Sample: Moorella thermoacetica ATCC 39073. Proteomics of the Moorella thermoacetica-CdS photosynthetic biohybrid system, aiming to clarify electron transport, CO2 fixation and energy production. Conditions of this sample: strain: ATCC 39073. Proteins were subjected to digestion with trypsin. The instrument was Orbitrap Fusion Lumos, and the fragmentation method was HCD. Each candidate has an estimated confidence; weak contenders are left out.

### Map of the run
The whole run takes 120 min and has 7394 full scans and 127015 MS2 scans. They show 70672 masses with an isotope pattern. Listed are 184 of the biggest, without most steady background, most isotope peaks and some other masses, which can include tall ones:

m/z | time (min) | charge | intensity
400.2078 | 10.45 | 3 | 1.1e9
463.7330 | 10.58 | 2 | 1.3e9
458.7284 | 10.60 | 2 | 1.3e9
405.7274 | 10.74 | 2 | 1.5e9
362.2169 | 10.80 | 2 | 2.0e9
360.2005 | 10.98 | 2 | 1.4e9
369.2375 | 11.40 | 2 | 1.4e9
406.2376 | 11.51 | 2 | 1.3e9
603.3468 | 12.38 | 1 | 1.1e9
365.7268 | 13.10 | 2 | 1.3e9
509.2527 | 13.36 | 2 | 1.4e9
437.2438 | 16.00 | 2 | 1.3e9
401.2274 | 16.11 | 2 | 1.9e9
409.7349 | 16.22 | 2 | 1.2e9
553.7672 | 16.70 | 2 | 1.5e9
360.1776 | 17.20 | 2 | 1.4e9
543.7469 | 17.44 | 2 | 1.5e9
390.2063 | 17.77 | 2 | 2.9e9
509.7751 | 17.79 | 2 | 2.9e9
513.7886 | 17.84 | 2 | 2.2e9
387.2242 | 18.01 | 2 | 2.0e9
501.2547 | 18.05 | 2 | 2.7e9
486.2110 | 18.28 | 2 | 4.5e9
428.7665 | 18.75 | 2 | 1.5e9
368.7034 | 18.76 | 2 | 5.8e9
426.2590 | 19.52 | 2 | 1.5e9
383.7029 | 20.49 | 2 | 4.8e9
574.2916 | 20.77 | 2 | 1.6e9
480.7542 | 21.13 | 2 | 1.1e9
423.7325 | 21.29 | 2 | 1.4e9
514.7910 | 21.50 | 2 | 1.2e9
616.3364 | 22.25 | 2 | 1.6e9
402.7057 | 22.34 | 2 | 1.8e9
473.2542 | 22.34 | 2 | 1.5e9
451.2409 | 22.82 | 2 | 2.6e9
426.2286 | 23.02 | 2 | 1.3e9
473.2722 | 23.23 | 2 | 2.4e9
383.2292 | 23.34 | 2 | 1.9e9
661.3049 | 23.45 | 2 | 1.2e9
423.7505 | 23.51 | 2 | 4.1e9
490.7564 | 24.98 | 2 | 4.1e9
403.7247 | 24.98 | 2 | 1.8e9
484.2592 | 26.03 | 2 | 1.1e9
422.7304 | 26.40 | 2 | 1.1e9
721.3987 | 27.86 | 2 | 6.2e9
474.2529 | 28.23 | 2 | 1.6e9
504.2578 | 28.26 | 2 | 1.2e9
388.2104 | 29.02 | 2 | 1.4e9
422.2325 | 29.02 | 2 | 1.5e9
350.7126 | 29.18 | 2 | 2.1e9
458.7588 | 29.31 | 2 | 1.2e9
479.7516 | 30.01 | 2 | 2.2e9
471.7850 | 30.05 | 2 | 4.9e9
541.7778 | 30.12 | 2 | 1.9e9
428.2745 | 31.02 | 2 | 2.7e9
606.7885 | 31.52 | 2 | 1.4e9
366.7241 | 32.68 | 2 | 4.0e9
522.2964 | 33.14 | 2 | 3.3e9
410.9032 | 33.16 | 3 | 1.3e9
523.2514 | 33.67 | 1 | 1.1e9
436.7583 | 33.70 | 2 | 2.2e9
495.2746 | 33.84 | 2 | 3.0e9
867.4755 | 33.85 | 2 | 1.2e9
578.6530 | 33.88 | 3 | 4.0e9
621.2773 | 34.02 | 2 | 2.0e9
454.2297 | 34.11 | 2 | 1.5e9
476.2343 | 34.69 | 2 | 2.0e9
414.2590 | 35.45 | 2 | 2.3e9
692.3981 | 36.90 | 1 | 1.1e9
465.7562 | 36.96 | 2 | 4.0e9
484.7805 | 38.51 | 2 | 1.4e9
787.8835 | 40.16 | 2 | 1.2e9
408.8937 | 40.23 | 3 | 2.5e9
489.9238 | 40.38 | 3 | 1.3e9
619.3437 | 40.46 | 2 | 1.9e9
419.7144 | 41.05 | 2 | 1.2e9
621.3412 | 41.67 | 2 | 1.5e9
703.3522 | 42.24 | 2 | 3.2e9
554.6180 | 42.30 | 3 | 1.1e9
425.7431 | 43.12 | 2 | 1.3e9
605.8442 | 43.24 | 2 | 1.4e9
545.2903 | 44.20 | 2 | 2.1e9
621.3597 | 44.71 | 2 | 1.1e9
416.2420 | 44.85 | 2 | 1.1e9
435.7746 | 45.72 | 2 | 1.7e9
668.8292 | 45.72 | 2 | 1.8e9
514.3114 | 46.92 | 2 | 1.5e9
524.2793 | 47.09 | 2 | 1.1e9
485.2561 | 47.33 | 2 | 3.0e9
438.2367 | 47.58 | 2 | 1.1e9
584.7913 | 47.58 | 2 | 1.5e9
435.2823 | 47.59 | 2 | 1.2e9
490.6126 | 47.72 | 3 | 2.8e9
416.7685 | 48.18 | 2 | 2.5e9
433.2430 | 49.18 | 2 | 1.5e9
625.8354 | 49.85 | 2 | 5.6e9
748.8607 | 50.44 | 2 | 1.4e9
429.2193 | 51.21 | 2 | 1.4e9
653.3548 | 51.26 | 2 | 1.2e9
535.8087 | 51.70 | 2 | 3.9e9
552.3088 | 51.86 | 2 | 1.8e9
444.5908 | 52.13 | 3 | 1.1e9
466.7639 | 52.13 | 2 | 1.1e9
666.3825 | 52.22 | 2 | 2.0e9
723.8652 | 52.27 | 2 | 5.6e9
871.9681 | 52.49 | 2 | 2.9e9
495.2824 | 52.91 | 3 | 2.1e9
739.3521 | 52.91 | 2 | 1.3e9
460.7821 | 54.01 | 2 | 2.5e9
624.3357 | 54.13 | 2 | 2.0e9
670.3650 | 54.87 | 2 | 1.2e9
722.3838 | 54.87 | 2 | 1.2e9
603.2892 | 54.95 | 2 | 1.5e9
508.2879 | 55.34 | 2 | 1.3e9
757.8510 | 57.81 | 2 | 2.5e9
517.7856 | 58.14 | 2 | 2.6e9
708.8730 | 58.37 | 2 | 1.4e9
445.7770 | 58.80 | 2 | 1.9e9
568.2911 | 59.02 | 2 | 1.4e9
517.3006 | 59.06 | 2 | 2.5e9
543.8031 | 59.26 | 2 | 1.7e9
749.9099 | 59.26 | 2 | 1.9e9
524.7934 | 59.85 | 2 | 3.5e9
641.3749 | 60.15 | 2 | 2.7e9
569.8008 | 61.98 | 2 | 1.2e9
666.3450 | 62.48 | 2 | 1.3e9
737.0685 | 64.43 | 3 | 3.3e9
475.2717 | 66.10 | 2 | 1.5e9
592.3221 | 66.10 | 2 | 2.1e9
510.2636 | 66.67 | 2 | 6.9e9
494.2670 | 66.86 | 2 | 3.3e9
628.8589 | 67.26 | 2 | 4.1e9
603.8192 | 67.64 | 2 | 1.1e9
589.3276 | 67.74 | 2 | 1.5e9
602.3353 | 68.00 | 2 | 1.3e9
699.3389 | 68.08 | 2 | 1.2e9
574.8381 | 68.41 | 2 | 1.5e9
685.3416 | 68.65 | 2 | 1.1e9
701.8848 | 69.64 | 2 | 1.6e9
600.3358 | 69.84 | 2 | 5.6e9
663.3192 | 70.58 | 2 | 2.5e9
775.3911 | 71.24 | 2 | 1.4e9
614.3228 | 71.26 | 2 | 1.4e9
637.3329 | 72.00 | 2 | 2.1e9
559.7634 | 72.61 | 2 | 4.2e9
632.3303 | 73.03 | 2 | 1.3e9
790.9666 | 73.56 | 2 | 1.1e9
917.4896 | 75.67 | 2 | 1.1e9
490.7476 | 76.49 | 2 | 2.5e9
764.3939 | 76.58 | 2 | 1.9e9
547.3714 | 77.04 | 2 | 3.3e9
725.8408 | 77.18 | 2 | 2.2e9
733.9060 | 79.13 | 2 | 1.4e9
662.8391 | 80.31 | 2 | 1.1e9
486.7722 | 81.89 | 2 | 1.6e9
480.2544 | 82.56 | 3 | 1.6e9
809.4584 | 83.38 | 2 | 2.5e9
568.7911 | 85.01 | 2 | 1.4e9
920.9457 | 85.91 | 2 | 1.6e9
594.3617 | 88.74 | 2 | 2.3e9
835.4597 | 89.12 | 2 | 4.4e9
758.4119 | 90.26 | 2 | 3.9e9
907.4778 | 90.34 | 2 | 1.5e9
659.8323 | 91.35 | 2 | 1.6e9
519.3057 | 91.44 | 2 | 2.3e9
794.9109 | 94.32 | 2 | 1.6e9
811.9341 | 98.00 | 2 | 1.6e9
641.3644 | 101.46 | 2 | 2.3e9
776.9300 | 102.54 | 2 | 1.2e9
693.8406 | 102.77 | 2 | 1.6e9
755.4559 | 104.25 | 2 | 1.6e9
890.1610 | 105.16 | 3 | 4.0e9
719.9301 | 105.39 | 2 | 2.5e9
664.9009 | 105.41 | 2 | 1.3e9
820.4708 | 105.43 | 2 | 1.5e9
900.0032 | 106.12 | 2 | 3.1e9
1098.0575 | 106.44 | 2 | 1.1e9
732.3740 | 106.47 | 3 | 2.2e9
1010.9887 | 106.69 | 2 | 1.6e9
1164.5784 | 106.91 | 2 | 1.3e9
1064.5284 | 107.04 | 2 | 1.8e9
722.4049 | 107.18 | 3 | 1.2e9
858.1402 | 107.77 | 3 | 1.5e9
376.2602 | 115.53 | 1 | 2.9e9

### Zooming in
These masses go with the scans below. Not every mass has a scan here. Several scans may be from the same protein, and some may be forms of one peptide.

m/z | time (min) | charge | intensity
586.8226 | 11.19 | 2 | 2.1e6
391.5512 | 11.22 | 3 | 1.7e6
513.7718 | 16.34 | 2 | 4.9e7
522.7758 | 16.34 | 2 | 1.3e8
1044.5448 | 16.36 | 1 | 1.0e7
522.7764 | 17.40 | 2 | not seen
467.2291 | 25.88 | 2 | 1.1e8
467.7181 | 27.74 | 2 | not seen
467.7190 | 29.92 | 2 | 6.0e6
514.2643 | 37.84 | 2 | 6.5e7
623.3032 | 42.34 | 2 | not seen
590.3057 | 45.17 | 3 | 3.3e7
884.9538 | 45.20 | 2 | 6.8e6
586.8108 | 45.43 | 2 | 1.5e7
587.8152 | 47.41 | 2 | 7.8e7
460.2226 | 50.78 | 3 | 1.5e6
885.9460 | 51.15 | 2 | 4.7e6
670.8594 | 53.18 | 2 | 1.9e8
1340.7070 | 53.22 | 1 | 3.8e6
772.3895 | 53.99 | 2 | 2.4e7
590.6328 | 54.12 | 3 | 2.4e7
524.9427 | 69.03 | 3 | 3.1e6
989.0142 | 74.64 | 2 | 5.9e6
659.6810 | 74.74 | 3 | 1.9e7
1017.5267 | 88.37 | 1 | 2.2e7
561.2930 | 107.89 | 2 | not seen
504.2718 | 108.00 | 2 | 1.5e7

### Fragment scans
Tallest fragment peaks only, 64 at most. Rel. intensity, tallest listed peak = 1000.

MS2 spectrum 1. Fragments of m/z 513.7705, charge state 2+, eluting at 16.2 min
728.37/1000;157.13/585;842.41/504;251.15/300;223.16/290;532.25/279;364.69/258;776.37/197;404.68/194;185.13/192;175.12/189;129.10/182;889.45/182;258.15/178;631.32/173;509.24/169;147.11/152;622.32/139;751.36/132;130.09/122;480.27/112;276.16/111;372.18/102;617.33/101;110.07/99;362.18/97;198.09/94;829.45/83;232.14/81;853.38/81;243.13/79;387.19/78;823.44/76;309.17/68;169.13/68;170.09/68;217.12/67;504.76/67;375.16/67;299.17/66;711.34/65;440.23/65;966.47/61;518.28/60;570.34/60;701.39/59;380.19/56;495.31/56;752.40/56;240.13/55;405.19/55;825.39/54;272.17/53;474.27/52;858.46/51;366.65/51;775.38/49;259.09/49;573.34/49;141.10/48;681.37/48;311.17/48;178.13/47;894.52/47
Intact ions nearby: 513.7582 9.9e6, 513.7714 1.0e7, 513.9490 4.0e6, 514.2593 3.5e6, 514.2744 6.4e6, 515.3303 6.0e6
Marked peaks: 175.12 is y1 +R, 232.14 is y2 +G, 474.27 is y4 +LE, 573.34 is y5 +V, 701.39 is y6 +Q, 829.45 is y7 +Q, 198.09 is b2 +QS[Dehydrated], 170.09 is a2, 504.76 is prec-H2O²⁺
Peptide: QS[Dehydrated]QQVLEGR
Estimated probability: 0.40
Competing matches: other (confidence 0.60)
Source protein: Aspartate-semialdehyde dehydrogenase (asd, Q2RJK9), if the peptide is right

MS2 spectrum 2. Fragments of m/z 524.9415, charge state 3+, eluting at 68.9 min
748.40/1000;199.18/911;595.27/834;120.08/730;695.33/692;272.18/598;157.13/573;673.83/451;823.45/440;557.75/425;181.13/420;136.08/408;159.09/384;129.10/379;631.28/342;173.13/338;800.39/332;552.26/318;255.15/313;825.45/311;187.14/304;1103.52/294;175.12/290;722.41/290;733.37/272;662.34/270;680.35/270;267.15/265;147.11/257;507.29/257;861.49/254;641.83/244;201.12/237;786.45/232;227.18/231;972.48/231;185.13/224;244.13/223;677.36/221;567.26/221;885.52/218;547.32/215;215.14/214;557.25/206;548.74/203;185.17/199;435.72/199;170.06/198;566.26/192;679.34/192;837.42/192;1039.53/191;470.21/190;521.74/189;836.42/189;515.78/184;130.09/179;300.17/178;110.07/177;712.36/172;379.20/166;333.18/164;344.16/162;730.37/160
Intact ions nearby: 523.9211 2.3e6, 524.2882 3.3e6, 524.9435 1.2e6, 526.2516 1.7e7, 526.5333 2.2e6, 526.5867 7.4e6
Marked peaks: none made
Peptide: no confident match

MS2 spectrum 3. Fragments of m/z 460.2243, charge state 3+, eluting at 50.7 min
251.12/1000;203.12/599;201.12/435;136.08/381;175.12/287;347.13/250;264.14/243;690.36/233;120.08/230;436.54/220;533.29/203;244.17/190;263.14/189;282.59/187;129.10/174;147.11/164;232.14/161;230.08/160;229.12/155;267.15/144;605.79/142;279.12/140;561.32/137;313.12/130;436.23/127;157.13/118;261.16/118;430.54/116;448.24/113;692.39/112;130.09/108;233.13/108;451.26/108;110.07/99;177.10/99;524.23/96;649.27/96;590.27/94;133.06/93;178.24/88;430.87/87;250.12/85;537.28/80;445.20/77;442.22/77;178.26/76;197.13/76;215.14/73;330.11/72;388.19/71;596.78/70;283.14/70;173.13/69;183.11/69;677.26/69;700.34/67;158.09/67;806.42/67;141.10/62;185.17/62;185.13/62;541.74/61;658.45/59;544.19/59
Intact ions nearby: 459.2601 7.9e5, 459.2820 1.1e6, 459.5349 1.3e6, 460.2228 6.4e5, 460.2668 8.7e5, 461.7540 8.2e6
Marked peaks: 147.11 is y1 +K, 261.16 is y2 +N, 605.79 is y11²⁺, 436.54 is y12³⁺ +P, 129.10 is y1-H2O, 130.09 is y1-NH3, 596.78 is y11-H2O²⁺, 141.10 is a2
Peptide: APGVVVVDDLDNK plus a calcium ion in place of two protons (+37.947 Da), site not determined
Estimated probability: 0.35
Competing matches: other (confidence 0.65)
Source protein: Aspartate-semialdehyde dehydrogenase (asd, Q2RJK9), if the peptide is right

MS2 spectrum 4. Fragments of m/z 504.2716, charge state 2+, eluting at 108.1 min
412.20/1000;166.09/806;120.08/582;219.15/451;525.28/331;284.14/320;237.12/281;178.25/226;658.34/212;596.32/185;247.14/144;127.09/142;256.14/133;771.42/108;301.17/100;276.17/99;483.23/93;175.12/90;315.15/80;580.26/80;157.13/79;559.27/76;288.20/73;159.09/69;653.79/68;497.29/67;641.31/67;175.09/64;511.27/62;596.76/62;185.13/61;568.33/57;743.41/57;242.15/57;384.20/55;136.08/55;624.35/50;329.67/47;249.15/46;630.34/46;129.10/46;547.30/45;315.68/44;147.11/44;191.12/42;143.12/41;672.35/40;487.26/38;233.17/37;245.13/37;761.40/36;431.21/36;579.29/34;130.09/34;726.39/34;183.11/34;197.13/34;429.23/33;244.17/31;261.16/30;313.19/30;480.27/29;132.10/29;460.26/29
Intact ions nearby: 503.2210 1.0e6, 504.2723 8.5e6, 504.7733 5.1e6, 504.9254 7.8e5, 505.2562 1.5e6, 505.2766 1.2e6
Marked peaks: 166.09 is y1 +F, 237.12 is y2 +A, 761.40 is y6, 247.14 is b2 +VF, 658.34 is b5 +PWQ, 771.42 is b6 +I, 641.31 is b5-NH3, 219.15 is a2, 630.34 is a5, 313.19 is int. QIA, 412.20 is int. PWQ, 431.21 is int. FPW, 525.28 is int. PWQI, 559.27 is int. FPWQ, 596.32 is int. PWQIA, 120.08 is immonium F, 159.09 is immonium W
Peptide: VFPWQIAF
Estimated probability: 0.90
Competing matches: nothing close
Source protein: Aspartate-semialdehyde dehydrogenase (asd, Q2RJK9)

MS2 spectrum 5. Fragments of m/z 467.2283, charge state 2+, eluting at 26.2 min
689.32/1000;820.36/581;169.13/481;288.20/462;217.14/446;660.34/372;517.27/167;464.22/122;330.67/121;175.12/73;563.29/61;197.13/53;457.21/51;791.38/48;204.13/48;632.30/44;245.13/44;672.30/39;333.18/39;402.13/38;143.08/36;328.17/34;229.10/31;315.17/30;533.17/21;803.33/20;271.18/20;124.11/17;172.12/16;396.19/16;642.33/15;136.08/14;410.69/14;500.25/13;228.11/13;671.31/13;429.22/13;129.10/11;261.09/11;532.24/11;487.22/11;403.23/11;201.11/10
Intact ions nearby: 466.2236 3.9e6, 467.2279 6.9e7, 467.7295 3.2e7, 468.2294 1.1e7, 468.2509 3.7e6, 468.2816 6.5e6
Marked peaks: 175.12 is y1 +R, 288.20 is y2 +I, 403.23 is y3 +D, 517.27 is y4 +N, 632.30 is y5 +D, 689.32 is y6 +G, 820.36 is y7 +M, 410.69 is y7²⁺, 245.13 is b2 +IM, 271.18 is y2-NH3, 500.25 is y4-NH3, 671.31 is y6-H2O, 672.30 is y6-NH3, 803.33 is y7-NH3, 217.14 is a2, 402.13 is int. GDND
Peptide: IMGDNDIR
Estimated probability: 0.99
Competing matches: nothing close
Source protein: Aspartate-semialdehyde dehydrogenase (asd, Q2RJK9)
Probably mixed in: AAMPVMEGK, 2+, precursor 467.23. Ions: 143.08 is b2, 204.13 is y2, 333.18 is y3, 464.22 is y4, 563.29 is y5, 660.34 is y6, 791.38 is y7

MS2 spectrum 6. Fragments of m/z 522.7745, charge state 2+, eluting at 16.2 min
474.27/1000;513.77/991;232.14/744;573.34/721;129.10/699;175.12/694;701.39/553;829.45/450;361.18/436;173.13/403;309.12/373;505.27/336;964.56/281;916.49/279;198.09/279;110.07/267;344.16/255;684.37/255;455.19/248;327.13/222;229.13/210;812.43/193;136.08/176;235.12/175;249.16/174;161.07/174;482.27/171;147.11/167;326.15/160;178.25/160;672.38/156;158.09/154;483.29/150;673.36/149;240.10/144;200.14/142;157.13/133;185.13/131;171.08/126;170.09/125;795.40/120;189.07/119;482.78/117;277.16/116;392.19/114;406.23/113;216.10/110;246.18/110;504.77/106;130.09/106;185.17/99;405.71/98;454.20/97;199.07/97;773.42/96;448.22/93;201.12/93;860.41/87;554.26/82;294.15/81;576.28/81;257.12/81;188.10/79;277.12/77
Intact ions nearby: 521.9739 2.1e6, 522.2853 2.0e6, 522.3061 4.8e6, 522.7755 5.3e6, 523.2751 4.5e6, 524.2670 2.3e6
Marked peaks: 175.12 is y1 +R, 232.14 is y2 +G, 361.18 is y3 +E, 474.27 is y4 +L, 573.34 is y5 +V, 701.39 is y6 +Q, 829.45 is y7 +Q, 916.49 is y8 +S, 216.10 is b2 +QS, 344.16 is b3 +Q, 684.37 is b6 +QVL, 158.09 is y1-NH3, 812.43 is y7-NH3, 406.23 is y7-H2O²⁺, 198.09 is b2-H2O, 199.07 is b2-NH3, 326.15 is b3-H2O, 327.13 is b3-NH3, 454.20 is b4-H2O, 455.19 is b4-NH3, 554.26 is b5-NH3, 795.40 is b7-H2O, 188.10 is a2, 513.77 is prec-H2O²⁺, 229.13 is int. QQ-CO, 257.12 is int. QQ
Peptide: QSQQVLEGR
Estimated probability: 0.99
Competing matches: nothing close
Source protein: Aspartate-semialdehyde dehydrogenase (asd, Q2RJK9)

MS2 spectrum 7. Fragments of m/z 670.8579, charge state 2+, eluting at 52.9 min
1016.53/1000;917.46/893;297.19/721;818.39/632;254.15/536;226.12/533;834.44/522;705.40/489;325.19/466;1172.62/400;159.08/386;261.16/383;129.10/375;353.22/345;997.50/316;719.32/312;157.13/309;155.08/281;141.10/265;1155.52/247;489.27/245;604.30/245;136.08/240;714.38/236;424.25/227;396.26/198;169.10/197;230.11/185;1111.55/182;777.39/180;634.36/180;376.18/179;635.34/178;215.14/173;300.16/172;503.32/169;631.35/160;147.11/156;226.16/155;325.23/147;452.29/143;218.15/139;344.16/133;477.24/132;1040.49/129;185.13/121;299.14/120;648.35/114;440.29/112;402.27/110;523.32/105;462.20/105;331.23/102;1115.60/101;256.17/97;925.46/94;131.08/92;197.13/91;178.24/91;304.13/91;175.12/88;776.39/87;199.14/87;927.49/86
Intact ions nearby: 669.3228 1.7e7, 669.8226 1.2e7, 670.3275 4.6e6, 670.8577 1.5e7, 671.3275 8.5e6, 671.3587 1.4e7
Marked peaks: 147.11 is y1 +K, 261.16 is y2 +N, 376.18 is y3 +D, 489.27 is y4 +L, 604.30 is y5 +D, 719.32 is y6 +D, 818.39 is y7 +V, 917.46 is y8 +V, 1016.53 is y9 +V, 1115.60 is y10 +V, 1172.62 is y11 +G, 635.34 is y12²⁺ +P, 169.10 is b2 +AP, 226.12 is b3 +G, 325.19 is b4 +V, 424.25 is b5 +V, 523.32 is b6 +V, 129.10 is y1-H2O, 834.44 is b9-H2O, 141.10 is a2, 297.19 is a4, 396.26 is a5, 155.08 is int. PG, 199.14 is int. VV, 254.15 is int. PGV, 256.17 is int. GVV, 353.22 is int. PGVV, 452.29 is int. PGVVV
Peptide: APGVVVVDDLDNK
Estimated probability: 0.99
Competing matches: nothing close
Source protein: Aspartate-semialdehyde dehydrogenase (asd, Q2RJK9)

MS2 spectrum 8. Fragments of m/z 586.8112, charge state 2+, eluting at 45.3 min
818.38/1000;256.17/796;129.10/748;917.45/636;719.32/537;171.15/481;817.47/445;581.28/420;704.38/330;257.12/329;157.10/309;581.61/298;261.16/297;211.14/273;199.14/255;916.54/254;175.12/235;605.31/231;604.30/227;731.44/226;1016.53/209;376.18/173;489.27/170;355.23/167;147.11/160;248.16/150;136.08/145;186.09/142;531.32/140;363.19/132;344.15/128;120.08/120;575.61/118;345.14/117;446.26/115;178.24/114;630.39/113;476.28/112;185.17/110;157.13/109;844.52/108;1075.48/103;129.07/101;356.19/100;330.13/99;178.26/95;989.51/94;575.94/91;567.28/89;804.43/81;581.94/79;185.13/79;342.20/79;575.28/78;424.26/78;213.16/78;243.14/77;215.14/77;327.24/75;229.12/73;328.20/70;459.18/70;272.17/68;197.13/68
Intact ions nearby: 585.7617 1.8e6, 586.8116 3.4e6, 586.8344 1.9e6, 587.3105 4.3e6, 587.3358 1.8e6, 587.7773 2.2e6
Against scan 7, the neutral mass is about 168.09 Da lighter. The peaks in common include scan 7's y2, y3, y4, y5, y6, y7, y8 and y9. Moved by the same mass: scan 7's b4 to 157.10 (b2 here), b5 to 256.17 (b3 here), b6 to 355.23 (b4 here).
Marked peaks: 147.11 is y1 +K, 261.16 is y2 +N, 376.18 is y3 +D, 489.27 is y4 +L, 604.30 is y5 +D, 719.32 is y6 +D, 818.38 is y7 +V, 917.45 is y8 +V, 1016.53 is y9 +V, 157.10 is b2 +GV, 256.17 is b3 +V, 355.23 is b4 +V, 129.10 is a2, 327.24 is a4, 171.15 is int. VV-CO, 199.14 is int. VV, 229.12 is int. DL, 330.13 is int. VDD, 459.18 is int. DDLD
Peptide: GVVVVDDLDNK
Estimated probability: 0.99
Competing matches: nothing close
Source protein: Aspartate-semialdehyde dehydrogenase (asd, Q2RJK9)

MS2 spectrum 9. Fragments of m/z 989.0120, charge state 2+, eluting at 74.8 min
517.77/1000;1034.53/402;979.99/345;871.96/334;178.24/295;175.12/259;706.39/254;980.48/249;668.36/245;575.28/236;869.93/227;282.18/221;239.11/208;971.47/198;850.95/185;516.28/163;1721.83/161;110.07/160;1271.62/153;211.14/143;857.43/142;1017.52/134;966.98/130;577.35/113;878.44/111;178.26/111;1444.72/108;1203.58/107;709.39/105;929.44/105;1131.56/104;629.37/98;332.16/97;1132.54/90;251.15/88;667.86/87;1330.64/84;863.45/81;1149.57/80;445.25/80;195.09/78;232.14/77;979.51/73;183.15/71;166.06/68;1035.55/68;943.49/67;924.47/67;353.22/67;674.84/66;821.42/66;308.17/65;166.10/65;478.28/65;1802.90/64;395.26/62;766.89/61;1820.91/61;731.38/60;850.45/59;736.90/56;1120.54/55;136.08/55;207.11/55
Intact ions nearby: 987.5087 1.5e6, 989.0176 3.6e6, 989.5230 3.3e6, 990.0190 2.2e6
Marked peaks: 175.12 is y1 +R, 232.14 is y2 +G, 478.28 is y4 +FV, 577.35 is y5 +V, 706.39 is y6 +E, 821.42 is y7 +D, 1034.53 is y9 +GR, 517.77 is y9²⁺, 1149.57 is y10 +D, 575.28 is y10²⁺, 674.84 is y12²⁺ +QA, 731.38 is y13²⁺ +I, 766.89 is y14²⁺ +A, 871.96 is y16²⁺ +PL, 332.16 is b3 +AYP, 445.25 is b4 +L, 516.28 is b5 +A, 629.37 is b6 +I, 943.49 is b9 +QAD, 1271.62 is b12 +GRD, 1802.90 is b17, 1017.52 is y9-NH3, 1131.56 is y10-H2O, 1132.54 is y10-NH3, 1203.58 is y11-NH3, 1330.64 is y12-H2O, 1444.72 is y13-NH3, 863.45 is y16-NH3²⁺, 207.11 is a2, 979.99 is prec-H2O²⁺, 183.15 is int. PL-CO, 211.14 is int. PL, 282.18 is int. PLA, 395.26 is int. PLAI, 136.08 is immonium Y
Peptide: AYPLAIQADGRDEVFVGR
Estimated probability: 0.99
Competing matches: nothing close
Source protein: Aspartate-semialdehyde dehydrogenase (asd, Q2RJK9)

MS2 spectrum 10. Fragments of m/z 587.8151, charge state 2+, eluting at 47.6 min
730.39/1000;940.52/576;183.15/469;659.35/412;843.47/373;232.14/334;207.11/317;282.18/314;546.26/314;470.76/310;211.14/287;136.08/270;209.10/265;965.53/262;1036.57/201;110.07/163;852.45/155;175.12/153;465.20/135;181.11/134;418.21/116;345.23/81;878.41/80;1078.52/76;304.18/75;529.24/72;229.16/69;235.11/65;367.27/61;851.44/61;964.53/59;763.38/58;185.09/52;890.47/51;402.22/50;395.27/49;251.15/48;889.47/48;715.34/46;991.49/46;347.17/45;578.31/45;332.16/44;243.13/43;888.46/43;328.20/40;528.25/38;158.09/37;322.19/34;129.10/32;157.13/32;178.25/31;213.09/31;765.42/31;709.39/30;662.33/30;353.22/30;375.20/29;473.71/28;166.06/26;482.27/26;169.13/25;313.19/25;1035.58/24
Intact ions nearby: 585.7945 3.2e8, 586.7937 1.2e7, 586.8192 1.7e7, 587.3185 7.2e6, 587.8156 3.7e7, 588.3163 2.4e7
Against scan 9, this peptide measures about 802.39 Da lighter. Shared peaks include scan 9's b3, y1 and y2. Shifted by that mass, divided by the ion's charge: that scan's y10 to 347.17 (y3 here), y16²⁺ to 470.76 (y9²⁺ here).
Marked peaks: 175.12 is y1 +R, 232.14 is y2 +G, 347.17 is y3 +D, 418.21 is y4 +A, 546.26 is y5 +Q, 659.35 is y6 +I, 730.39 is y7 +A, 843.47 is y8 +L, 940.52 is y9 +P, 470.76 is y9²⁺, 235.11 is b2 +AY, 332.16 is b3 +P, 158.09 is y1-NH3, 528.25 is y5-H2O, 529.24 is y5-NH3, 207.11 is a2, 183.15 is int. PL-CO, 211.14 is int. PL, 282.18 is int. PLA, 313.19 is int. AIQ, 395.27 is int. PLAI, 136.08 is immonium Y
Peptide: AYPLAIQADGR
Estimated probability: 0.99
Competing matches: nothing close
Source protein: Aspartate-semialdehyde dehydrogenase (asd, Q2RJK9)

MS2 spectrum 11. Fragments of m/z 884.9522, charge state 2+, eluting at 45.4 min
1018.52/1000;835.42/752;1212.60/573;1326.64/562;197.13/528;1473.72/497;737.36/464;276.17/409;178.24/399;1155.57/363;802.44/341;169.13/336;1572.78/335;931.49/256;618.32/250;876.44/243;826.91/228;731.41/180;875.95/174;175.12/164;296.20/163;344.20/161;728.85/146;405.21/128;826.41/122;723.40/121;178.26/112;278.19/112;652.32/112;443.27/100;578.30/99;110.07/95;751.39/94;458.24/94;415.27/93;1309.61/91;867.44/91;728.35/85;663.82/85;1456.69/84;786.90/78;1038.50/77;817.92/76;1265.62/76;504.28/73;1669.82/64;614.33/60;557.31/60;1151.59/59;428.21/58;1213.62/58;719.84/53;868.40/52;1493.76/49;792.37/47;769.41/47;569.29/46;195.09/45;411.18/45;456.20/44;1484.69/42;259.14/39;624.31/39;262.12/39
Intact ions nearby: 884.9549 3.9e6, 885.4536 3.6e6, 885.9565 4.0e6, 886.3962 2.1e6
Marked peaks: 175.12 is y1 +R, 276.17 is y2 +T, 405.21 is y3 +E, 504.28 is y4 +V, 618.32 is y5 +N, 731.41 is y6 +I, 802.44 is y7 +A, 931.49 is y8 +E, 1018.52 is y9 +S, 1155.57 is y10 +H, 578.30 is y10²⁺, 1212.60 is y11 +G, 1326.64 is y12 +N, 663.82 is y12²⁺, 1473.72 is y13 +F, 737.36 is y13²⁺, 1572.78 is y14 +V, 786.90 is y14²⁺, 1669.82 is y15 +P, 835.42 is y15²⁺, 197.13 is b2 +VP, 296.20 is b3 +V, 443.27 is b4 +F, 557.31 is b5 +N, 614.33 is b6 +G, 751.39 is b7 +H, 1038.50 is b10 +SEA, 1151.59 is b11 +I, 1265.62 is b12 +N, 1493.76 is b14 +VE, 259.14 is y2-NH3, 569.29 is y10-H2O²⁺, 1309.61 is y12-NH3, 1456.69 is y13-NH3, 728.35 is y13-H2O²⁺, 728.85 is y13-NH3²⁺, 826.41 is y15-H2O²⁺, 826.91 is y15-NH3²⁺, 278.19 is b3-H2O, 624.31 is b12-H2O²⁺, 169.13 is a2, 415.27 is a4, 723.40 is a7, 875.95 is prec-H2O²⁺, 876.44 is prec-NH3²⁺, 195.09 is int. GH, 262.12 is int. FN, 344.20 is int. PVF, 458.24 is int. PVFN, 652.32 is int. PVFNGH, 110.07 is immonium H
Peptide: VPVFNGHSEAINVETR
Estimated probability: 0.99
Competing matches: nothing close
Source protein: Aspartate-semialdehyde dehydrogenase (asd, Q2RJK9)

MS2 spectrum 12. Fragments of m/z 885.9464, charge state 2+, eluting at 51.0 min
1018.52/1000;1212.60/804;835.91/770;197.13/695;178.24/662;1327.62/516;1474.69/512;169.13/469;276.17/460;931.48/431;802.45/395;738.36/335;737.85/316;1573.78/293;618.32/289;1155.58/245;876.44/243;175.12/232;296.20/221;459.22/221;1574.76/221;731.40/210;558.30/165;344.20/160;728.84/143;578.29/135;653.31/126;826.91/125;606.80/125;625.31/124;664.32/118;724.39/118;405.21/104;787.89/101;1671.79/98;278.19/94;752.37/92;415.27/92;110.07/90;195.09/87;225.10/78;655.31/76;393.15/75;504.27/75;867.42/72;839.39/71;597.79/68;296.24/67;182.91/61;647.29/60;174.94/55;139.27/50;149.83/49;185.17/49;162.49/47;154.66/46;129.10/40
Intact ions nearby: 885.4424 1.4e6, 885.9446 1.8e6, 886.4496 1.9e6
Marked peaks: 175.12 is y1 +R, 276.17 is y2 +T, 405.21 is y3 +E, 504.27 is y4 +V, 618.32 is y5 +N, 731.40 is y6 +I, 802.45 is y7 +A, 931.48 is y8 +E, 1018.52 is y9 +S, 1155.58 is y10 +H, 578.29 is y10²⁺, 1212.60 is y11 +G, 606.80 is y11²⁺, 1327.62 is y12 +N[Deamidated], 664.32 is y12²⁺, 1474.69 is y13 +F, 737.85 is y13²⁺, 1573.78 is y14 +V, 835.91 is y15²⁺ +P, 197.13 is b2 +VP, 296.20 is b3 +V, 558.30 is b5 +FN[Deamidated], 752.37 is b7 +GH, 839.39 is b8 +S, 597.79 is y11-H2O²⁺, 655.31 is y12-H2O²⁺, 728.84 is y13-H2O²⁺, 826.91 is y15-H2O²⁺, 278.19 is b3-H2O, 169.13 is a2, 876.44 is prec-H2O²⁺, 195.09 is int. GH, 225.10 is int. HS, 344.20 is int. PVF, 459.22 is int. PVFN[Deamidated], 110.07 is immonium H, 738.36 is y13²⁺ iso1
Peptide: VPVFN[Deamidated]GHSEAINVETR picked at isotope +1
Estimated probability: 0.90
Competing matches: nothing close
Source protein: Aspartate-semialdehyde dehydrogenase (asd, Q2RJK9)

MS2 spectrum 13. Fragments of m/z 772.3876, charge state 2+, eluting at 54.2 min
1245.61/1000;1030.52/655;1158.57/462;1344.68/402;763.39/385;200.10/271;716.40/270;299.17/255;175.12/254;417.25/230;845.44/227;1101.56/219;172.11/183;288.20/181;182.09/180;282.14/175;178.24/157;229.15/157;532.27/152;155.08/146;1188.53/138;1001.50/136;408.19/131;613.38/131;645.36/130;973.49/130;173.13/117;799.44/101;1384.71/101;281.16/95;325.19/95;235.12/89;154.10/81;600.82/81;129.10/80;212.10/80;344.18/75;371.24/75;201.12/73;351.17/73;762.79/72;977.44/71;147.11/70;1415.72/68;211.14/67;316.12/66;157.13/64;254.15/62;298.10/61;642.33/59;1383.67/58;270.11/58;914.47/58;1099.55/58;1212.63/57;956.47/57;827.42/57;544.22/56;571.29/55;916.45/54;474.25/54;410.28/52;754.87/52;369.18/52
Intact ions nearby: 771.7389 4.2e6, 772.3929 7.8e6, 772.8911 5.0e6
Marked peaks: 175.12 is y1 +R, 288.20 is y2 +L, 417.25 is y3 +E, 532.27 is y4 +D, 645.36 is y5 +I, 716.40 is y6 +A, 845.44 is y7 +E, 973.49 is y8 +Q, 1030.52 is y9 +G, 1101.56 is y10 +A, 1158.57 is y11 +G, 1245.61 is y12 +S, 1344.68 is y13 +V, 1415.72 is y14 +A, 200.10 is b2 +QA, 299.17 is b3 +V, 827.42 is y7-H2O, 956.47 is y8-NH3, 182.09 is b2-H2O, 281.16 is b3-H2O, 282.14 is b3-NH3, 369.18 is b4-NH3, 172.11 is a2, 763.39 is prec-H2O²⁺
Peptide: QAVSGAGQEAIDELR
Estimated probability: 0.99
Competing matches: nothing close
Source protein: Aspartate-semialdehyde dehydrogenase (asd, Q2RJK9)

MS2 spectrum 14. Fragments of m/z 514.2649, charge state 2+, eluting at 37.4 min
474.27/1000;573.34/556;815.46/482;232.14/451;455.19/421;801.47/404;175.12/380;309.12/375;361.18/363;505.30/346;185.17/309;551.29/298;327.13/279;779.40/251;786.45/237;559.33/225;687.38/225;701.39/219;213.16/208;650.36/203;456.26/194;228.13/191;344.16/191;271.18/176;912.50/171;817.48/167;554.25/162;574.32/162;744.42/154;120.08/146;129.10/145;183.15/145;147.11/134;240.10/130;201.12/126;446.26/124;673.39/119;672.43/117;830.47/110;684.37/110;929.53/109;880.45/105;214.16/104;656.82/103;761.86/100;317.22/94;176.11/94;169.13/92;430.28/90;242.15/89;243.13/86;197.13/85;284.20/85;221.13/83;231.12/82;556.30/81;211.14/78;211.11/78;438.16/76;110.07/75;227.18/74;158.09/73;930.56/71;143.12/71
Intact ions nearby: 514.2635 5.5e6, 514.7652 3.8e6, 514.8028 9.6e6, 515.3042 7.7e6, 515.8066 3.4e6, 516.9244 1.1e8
Compared with scan 6, this peptide measures about 17.02 Da lighter. The peaks in common include that scan's y1, y2, y3, y4, y5 and y6. Shifted by that mass: scan 6's b3 to 327.13.
Marked peaks: 175.12 is y1 +R, 232.14 is y2 +G, 361.18 is y3 +E, 474.27 is y4 +L, 573.34 is y5 +V, 701.39 is y6 +Q, 327.13 is b3 +[Gln->pyro-Glu]-QSQ, 455.19 is b4 +Q, 554.25 is b5 +V, 158.09 is y1-NH3, 344.16 is y3-NH3, 684.37 is y6-NH3, 309.12 is b3-H2O, 438.16 is b4-NH3
Peptide: [Gln->pyro-Glu]-QSQQVLEGR
Estimated probability: 0.99
Competing matches: nothing close
Source protein: Aspartate-semialdehyde dehydrogenase (asd, Q2RJK9)
Probably mixed in: VQEIIEAVK, 2+, precursor 514.80. Ions: 147.11 is y1, 228.13 is b2, 317.22 is y3, 446.26 is y4, 672.43 is y6, 801.47 is y7, 929.53 is y8

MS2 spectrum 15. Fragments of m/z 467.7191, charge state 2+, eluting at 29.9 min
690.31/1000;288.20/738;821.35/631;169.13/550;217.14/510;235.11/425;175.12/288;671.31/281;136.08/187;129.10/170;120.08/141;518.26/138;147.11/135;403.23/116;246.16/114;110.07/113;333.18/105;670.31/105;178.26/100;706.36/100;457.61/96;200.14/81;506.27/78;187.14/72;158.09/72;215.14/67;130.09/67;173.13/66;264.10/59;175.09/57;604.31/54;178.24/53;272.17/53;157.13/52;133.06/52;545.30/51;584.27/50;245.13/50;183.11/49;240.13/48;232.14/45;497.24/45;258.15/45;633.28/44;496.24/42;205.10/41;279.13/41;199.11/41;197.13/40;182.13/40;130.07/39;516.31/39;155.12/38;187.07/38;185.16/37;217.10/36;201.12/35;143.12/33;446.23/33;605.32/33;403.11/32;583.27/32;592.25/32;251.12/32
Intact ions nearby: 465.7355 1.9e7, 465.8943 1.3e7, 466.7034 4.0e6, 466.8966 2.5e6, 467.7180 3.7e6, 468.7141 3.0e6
Relative to scan 5, the neutral mass is about 0.98 Da heavier. Recurring here: that scan's b2, y1, y2 and y3. Shifted by that mass: scan 5's y4 to 518.26, y5 to 633.28, y6 to 690.31, y7 to 821.35.
Marked peaks: 175.12 is y1 +R, 288.20 is y2 +I, 403.23 is y3 +D, 518.26 is y4 +N[Deamidated], 633.28 is y5 +D, 690.31 is y6 +G, 821.35 is y7 +M, 245.13 is b2 +IM, 158.09 is y1-NH3, 217.14 is a2, 403.11 is int. GDN[Deamidated]D
Peptide: IMGDN[Deamidated]DIR
Estimated probability: 0.99
Competing matches: nothing close
Source protein: Aspartate-semialdehyde dehydrogenase (asd, Q2RJK9)

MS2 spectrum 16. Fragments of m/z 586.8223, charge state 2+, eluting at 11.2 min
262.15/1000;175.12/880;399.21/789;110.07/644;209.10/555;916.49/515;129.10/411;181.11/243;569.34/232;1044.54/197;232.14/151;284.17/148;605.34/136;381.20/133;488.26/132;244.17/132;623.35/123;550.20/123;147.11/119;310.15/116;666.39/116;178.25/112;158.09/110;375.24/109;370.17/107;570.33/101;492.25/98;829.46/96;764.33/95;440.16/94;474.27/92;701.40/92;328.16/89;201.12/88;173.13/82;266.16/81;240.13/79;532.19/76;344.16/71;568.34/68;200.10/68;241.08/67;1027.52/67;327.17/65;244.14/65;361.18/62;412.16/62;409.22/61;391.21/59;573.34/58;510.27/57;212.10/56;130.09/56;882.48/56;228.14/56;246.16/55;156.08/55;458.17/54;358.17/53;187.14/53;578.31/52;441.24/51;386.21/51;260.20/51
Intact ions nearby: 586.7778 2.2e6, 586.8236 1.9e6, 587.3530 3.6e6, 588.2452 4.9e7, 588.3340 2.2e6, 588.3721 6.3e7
Relative to scan 6, this peptide measures about 128.10 Da heavier. Recurring here: scan 6's y1, y2, y3, y4, y5, y6, y7 and y8.
Marked peaks: 175.12 is y1 +R, 232.14 is y2 +G, 361.18 is y3 +E, 474.27 is y4 +L, 573.34 is y5 +V, 701.40 is y6 +Q, 829.46 is y7 +Q, 916.49 is y8 +S, 1044.54 is y9 +Q, 158.09 is y1-NH3, 344.16 is y3-NH3, 1027.52 is y9-NH3, 240.13 is b2-NH3, 327.17 is b3-NH3, 578.31 is prec-NH3²⁺
Peptide: KQSQQVLEGR
Estimated probability: 0.99
Competing matches: nothing close
Source protein: Aspartate-semialdehyde dehydrogenase (asd, Q2RJK9)

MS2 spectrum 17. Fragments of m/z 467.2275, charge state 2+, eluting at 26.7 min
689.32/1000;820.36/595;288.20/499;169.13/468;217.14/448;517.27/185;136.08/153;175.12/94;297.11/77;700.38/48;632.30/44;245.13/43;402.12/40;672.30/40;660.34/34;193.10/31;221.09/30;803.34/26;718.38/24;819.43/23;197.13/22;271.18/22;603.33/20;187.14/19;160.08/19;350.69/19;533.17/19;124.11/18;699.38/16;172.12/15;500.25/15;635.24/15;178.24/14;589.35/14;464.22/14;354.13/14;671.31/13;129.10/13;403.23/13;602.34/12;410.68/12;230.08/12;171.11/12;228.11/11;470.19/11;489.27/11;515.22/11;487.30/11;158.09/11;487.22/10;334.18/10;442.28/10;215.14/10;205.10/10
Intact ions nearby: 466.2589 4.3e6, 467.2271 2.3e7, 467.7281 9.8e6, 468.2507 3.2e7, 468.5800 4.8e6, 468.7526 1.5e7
The same precursor as scan 5 and at about the same time. Shared peaks include that scan's y1, y2, y3, y4, y5, y6, y7 and y7²⁺.
Marked peaks: 175.12 is y1 +R, 288.20 is y2 +I, 403.23 is y3 +D, 517.27 is y4 +N, 632.30 is y5 +D, 689.32 is y6 +G, 820.36 is y7 +M, 410.68 is y7²⁺, 245.13 is b2 +IM, 158.09 is y1-NH3, 271.18 is y2-NH3, 500.25 is y4-NH3, 671.31 is y6-H2O, 672.30 is y6-NH3, 803.34 is y7-NH3, 217.14 is a2, 230.08 is int. DN, 402.12 is int. GDND
Peptide: IMGDNDIR
Estimated probability: 0.99
Competing matches: nothing close
Source protein: Aspartate-semialdehyde dehydrogenase (asd, Q2RJK9)

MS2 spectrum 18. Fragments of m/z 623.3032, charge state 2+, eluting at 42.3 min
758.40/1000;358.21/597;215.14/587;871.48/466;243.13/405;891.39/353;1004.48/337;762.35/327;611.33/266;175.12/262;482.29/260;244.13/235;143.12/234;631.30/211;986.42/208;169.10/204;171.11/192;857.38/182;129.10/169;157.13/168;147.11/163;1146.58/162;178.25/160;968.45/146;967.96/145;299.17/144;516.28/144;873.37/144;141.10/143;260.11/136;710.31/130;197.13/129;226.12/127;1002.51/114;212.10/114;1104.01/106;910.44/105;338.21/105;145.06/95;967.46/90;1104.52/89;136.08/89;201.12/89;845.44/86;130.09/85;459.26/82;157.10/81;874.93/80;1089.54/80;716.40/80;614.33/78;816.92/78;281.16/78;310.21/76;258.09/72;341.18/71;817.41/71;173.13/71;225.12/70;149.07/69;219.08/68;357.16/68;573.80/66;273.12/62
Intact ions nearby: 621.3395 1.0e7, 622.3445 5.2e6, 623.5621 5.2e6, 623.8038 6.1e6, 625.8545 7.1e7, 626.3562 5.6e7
Compared with scan 13, the neutral mass is about 298.17 Da lighter. The peaks in common include that scan's y1, y6 and y7.
Marked peaks: 175.12 is y1 +R, 716.40 is y6, 845.44 is y7 +E, 145.06 is b2 +SG, 273.12 is b4 +AG
Peptide: SGAGQEAIDELR
Estimated probability: 0.60
Competing matches: other (confidence 0.40)
Source protein: Aspartate-semialdehyde dehydrogenase (asd, Q2RJK9), if the peptide is right

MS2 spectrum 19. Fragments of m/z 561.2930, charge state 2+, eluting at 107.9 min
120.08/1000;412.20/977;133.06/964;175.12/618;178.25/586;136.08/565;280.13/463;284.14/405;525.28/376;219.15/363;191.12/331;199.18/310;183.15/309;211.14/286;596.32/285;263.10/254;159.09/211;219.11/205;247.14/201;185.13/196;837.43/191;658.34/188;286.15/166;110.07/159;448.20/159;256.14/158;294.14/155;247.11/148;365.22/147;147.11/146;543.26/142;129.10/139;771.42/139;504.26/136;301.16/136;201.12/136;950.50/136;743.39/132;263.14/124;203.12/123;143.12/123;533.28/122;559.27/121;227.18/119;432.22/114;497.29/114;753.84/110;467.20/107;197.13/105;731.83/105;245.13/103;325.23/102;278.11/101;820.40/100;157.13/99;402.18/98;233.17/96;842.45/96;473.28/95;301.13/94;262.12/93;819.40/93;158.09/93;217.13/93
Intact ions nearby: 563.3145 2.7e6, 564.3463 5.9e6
Against scan 4, this peptide measures about 114.04 Da heavier. Recurring here: scan 4's b2, b5 and b6. Moved by the same mass: that scan's y1 to 280.13 (y2 here).
Marked peaks: 133.06 is y1 +N, 280.13 is y2 +F, 247.14 is b2 +VF, 658.34 is b5 +PWQ, 771.42 is b6 +I, 842.45 is b7 +A, 262.12 is y2-H2O, 263.10 is y2-NH3, 219.15 is a2, 412.20 is int. PWQ, 525.28 is int. PWQI, 559.27 is int. FPWQ, 596.32 is int. PWQIA, 743.39 is int. PWQIAF, 120.08 is immonium F, 159.09 is immonium W
Peptide: VFPWQIAFN
Estimated probability: 0.98
Competing matches: nothing close
Source protein: Aspartate-semialdehyde dehydrogenase (asd, Q2RJK9)

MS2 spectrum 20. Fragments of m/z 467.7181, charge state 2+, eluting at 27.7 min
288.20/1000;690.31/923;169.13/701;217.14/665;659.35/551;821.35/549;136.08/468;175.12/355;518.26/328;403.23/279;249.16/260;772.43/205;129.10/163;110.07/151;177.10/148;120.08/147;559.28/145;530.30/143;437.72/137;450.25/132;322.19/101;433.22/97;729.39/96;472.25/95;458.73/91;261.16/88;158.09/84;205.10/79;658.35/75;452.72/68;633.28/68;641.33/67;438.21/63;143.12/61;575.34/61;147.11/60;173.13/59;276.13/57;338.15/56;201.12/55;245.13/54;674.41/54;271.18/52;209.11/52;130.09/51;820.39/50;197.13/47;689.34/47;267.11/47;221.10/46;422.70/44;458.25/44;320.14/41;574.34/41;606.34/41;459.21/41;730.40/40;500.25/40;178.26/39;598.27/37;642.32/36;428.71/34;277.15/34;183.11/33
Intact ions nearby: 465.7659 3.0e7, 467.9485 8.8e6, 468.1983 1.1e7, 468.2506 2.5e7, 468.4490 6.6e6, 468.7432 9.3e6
Same precursor as scan 15, but 2 min earlier. The peaks in common include that scan's b2, y1, y2, y3, y4, y5, y6 and y7.
Marked peaks: 175.12 is y1 +R, 288.20 is y2 +I, 403.23 is y3 +D, 518.26 is y4 +N[Deamidated], 633.28 is y5 +D, 690.31 is y6 +G, 821.35 is y7 +M, 245.13 is b2 +IM, 158.09 is y1-NH3, 271.18 is y2-NH3, 500.25 is y4-H2O, 217.14 is a2
Peptide: IMGDN[Deamidated]DIR
Estimated probability: 0.99
Competing matches: nothing close
Source protein: Aspartate-semialdehyde dehydrogenase (asd, Q2RJK9)

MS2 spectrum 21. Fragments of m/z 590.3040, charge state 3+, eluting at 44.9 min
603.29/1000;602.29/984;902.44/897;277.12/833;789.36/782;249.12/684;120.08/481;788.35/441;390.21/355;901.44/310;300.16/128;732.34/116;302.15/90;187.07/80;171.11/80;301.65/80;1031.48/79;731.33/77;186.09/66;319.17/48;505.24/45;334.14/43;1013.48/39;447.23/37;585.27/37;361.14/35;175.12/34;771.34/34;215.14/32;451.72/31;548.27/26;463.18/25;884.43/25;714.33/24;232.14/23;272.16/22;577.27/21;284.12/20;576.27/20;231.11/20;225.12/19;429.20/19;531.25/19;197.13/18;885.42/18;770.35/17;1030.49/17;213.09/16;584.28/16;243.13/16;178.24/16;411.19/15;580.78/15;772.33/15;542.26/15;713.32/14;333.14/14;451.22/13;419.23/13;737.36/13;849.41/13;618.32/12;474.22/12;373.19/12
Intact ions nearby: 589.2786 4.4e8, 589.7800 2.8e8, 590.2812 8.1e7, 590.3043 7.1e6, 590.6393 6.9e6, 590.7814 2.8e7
The same neutral mass as scan 11, in a different charge state and at about the same time. The peaks in common include that scan's b2, y1, y5 and y13²⁺.
Marked peaks: 175.12 is y1 +R, 618.32 is y5, 737.36 is y13²⁺, 197.13 is b2 +VP, 120.08 is immonium F
Peptide: VPVFNGHSEAINVETR
Estimated probability: 0.90
Competing matches: nothing close
Source protein: Aspartate-semialdehyde dehydrogenase (asd, Q2RJK9)
Probably mixed in: FELGEPDASGR, 2+, precursor 589.28. Ions: 232.14 is y2, 277.12 is b2, 319.17 is y3, 390.21 is y4, 447.23 is b4, 505.24 is y5, 576.27 is b5, 602.29 is y6, 731.33 is y7, 788.35 is y8, 901.44 is y9

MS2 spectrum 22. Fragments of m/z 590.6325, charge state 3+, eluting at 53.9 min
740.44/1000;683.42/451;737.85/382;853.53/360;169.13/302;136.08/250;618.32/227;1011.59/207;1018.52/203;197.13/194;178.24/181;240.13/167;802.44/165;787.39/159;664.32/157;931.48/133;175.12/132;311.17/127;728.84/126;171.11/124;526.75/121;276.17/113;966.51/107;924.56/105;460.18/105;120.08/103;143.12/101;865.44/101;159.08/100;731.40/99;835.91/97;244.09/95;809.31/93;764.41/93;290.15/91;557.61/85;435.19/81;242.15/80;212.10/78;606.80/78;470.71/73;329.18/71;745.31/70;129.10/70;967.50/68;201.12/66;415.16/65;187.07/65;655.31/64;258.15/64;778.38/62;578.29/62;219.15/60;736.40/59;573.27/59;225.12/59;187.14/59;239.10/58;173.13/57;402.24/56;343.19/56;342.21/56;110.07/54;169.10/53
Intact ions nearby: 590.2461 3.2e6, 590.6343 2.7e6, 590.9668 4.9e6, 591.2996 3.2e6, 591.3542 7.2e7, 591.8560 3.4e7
Compared with scan 21, this peptide measures about 0.99 Da heavier. Recurring here: that scan's b2, y1 and y5. Moved by the same mass, divided by the ion's charge: that scan's y13²⁺ to 737.85.
Marked peaks: 175.12 is y1 +R, 276.17 is y2 +T, 618.32 is y5 +NVE, 731.40 is y6 +I, 802.44 is y7 +A, 931.48 is y8 +E, 1018.52 is y9 +S, 578.29 is y10²⁺ +H, 606.80 is y11²⁺ +G, 664.32 is y12²⁺ +N[Deamidated], 737.85 is y13²⁺ +F, 787.39 is y14²⁺ +V, 835.91 is y15²⁺ +P, 557.61 is y15³⁺, 197.13 is b2 +VP, 655.31 is y12-H2O²⁺, 728.84 is y13-H2O²⁺, 778.38 is y14-H2O²⁺, 169.13 is a2, 110.07 is immonium H, 120.08 is immonium F
Peptide: VPVFN[Deamidated]GHSEAINVETR
Estimated probability: 0.99
Competing matches: nothing close
Source protein: Aspartate-semialdehyde dehydrogenase (asd, Q2RJK9)

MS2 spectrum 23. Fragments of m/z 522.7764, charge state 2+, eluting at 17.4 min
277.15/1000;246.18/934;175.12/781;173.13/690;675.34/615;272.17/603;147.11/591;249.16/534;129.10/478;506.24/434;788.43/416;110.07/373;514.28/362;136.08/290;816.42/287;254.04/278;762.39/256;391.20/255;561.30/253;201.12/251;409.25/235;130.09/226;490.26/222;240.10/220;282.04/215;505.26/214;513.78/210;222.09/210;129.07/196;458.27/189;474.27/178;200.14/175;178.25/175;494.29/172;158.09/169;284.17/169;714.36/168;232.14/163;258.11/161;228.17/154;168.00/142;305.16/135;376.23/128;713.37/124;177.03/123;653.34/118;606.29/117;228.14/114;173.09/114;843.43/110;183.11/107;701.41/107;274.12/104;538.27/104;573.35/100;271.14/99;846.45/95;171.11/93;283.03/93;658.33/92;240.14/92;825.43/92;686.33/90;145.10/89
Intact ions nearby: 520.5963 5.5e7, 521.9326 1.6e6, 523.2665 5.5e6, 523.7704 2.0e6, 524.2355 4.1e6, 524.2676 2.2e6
The same precursor as scan 6. Shared peaks include scan 6's y1, y2, y4 and y5.
Marked peaks: 175.12 is y1 +R, 232.14 is y2 +G, 474.27 is y4 +LE, 573.35 is y5 +V, 158.09 is y1-NH3
Peptide: QSQQVLEGR
Estimated probability: 0.75
Competing matches: QQSQVLEGR (confidence 0.15)
Source protein: Aspartate-semialdehyde dehydrogenase (asd, Q2RJK9), if the peptide is right
Probably mixed in: EQINAVSER, 2+, precursor 523.27. Ions: 258.11 is b2, 391.20 is y3, 490.26 is y4, 561.30 is y5, 675.34 is y6, 788.43 is y7

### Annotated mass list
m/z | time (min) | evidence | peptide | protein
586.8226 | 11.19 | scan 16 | KQSQQVLEGR | asd
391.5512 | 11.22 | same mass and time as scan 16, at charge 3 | KQSQQVLEGR | asd
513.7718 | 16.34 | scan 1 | QS[Dehydrated]QQVLEGR (only a guess) | asd, if the peptide is right
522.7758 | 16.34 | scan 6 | QSQQVLEGR | asd
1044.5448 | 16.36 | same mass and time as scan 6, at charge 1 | QSQQVLEGR | asd
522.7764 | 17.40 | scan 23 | QSQQVLEGR (uncertain) | asd, if the peptide is right
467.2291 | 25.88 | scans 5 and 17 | IMGDNDIR | asd
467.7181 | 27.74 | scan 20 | IMGDN[Deamidated]DIR | asd
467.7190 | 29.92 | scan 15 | IMGDN[Deamidated]DIR | asd
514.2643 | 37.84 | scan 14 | [Gln->pyro-Glu]-QSQQVLEGR | asd
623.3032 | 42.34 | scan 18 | SGAGQEAIDELR (uncertain) | asd, if the peptide is right
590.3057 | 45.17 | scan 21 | VPVFNGHSEAINVETR | asd
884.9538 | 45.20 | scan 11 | VPVFNGHSEAINVETR | asd
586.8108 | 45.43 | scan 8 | GVVVVDDLDNK | asd
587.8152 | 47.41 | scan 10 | AYPLAIQADGR | asd
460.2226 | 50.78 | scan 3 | APGVVVVDDLDNK + a calcium ion in place of two protons (+37.947 Da) (site open) (only a guess) | asd, if the peptide is right
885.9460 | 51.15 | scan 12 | VPVFN[Deamidated]GHSEAINVETR picked at isotope +1 | asd
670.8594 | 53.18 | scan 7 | APGVVVVDDLDNK | asd
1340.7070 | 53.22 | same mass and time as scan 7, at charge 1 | APGVVVVDDLDNK | asd
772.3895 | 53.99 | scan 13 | QAVSGAGQEAIDELR | asd
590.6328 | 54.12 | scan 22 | VPVFN[Deamidated]GHSEAINVETR | asd
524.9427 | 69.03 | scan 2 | not assigned | -
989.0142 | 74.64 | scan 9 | AYPLAIQADGRDEVFVGR | asd
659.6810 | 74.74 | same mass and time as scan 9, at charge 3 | AYPLAIQADGRDEVFVGR | asd
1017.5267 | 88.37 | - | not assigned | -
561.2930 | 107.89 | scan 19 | VFPWQIAFN | asd
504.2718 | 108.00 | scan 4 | VFPWQIAF | asd

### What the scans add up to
- Scans 4, 5, 6, 7, 8, 9, 10, 11, 12, 13, 14, 15, 16, 17, 19, 20, 21 and 22: 11 peptides of Aspartate-semialdehyde dehydrogenase (asd, Q2RJK9). These scans cover residues 154-178, 184-192, 219-226, 234-249 and 264-294 of its 335 residues. Scans 1, 3, 18 and 23 may belong here too.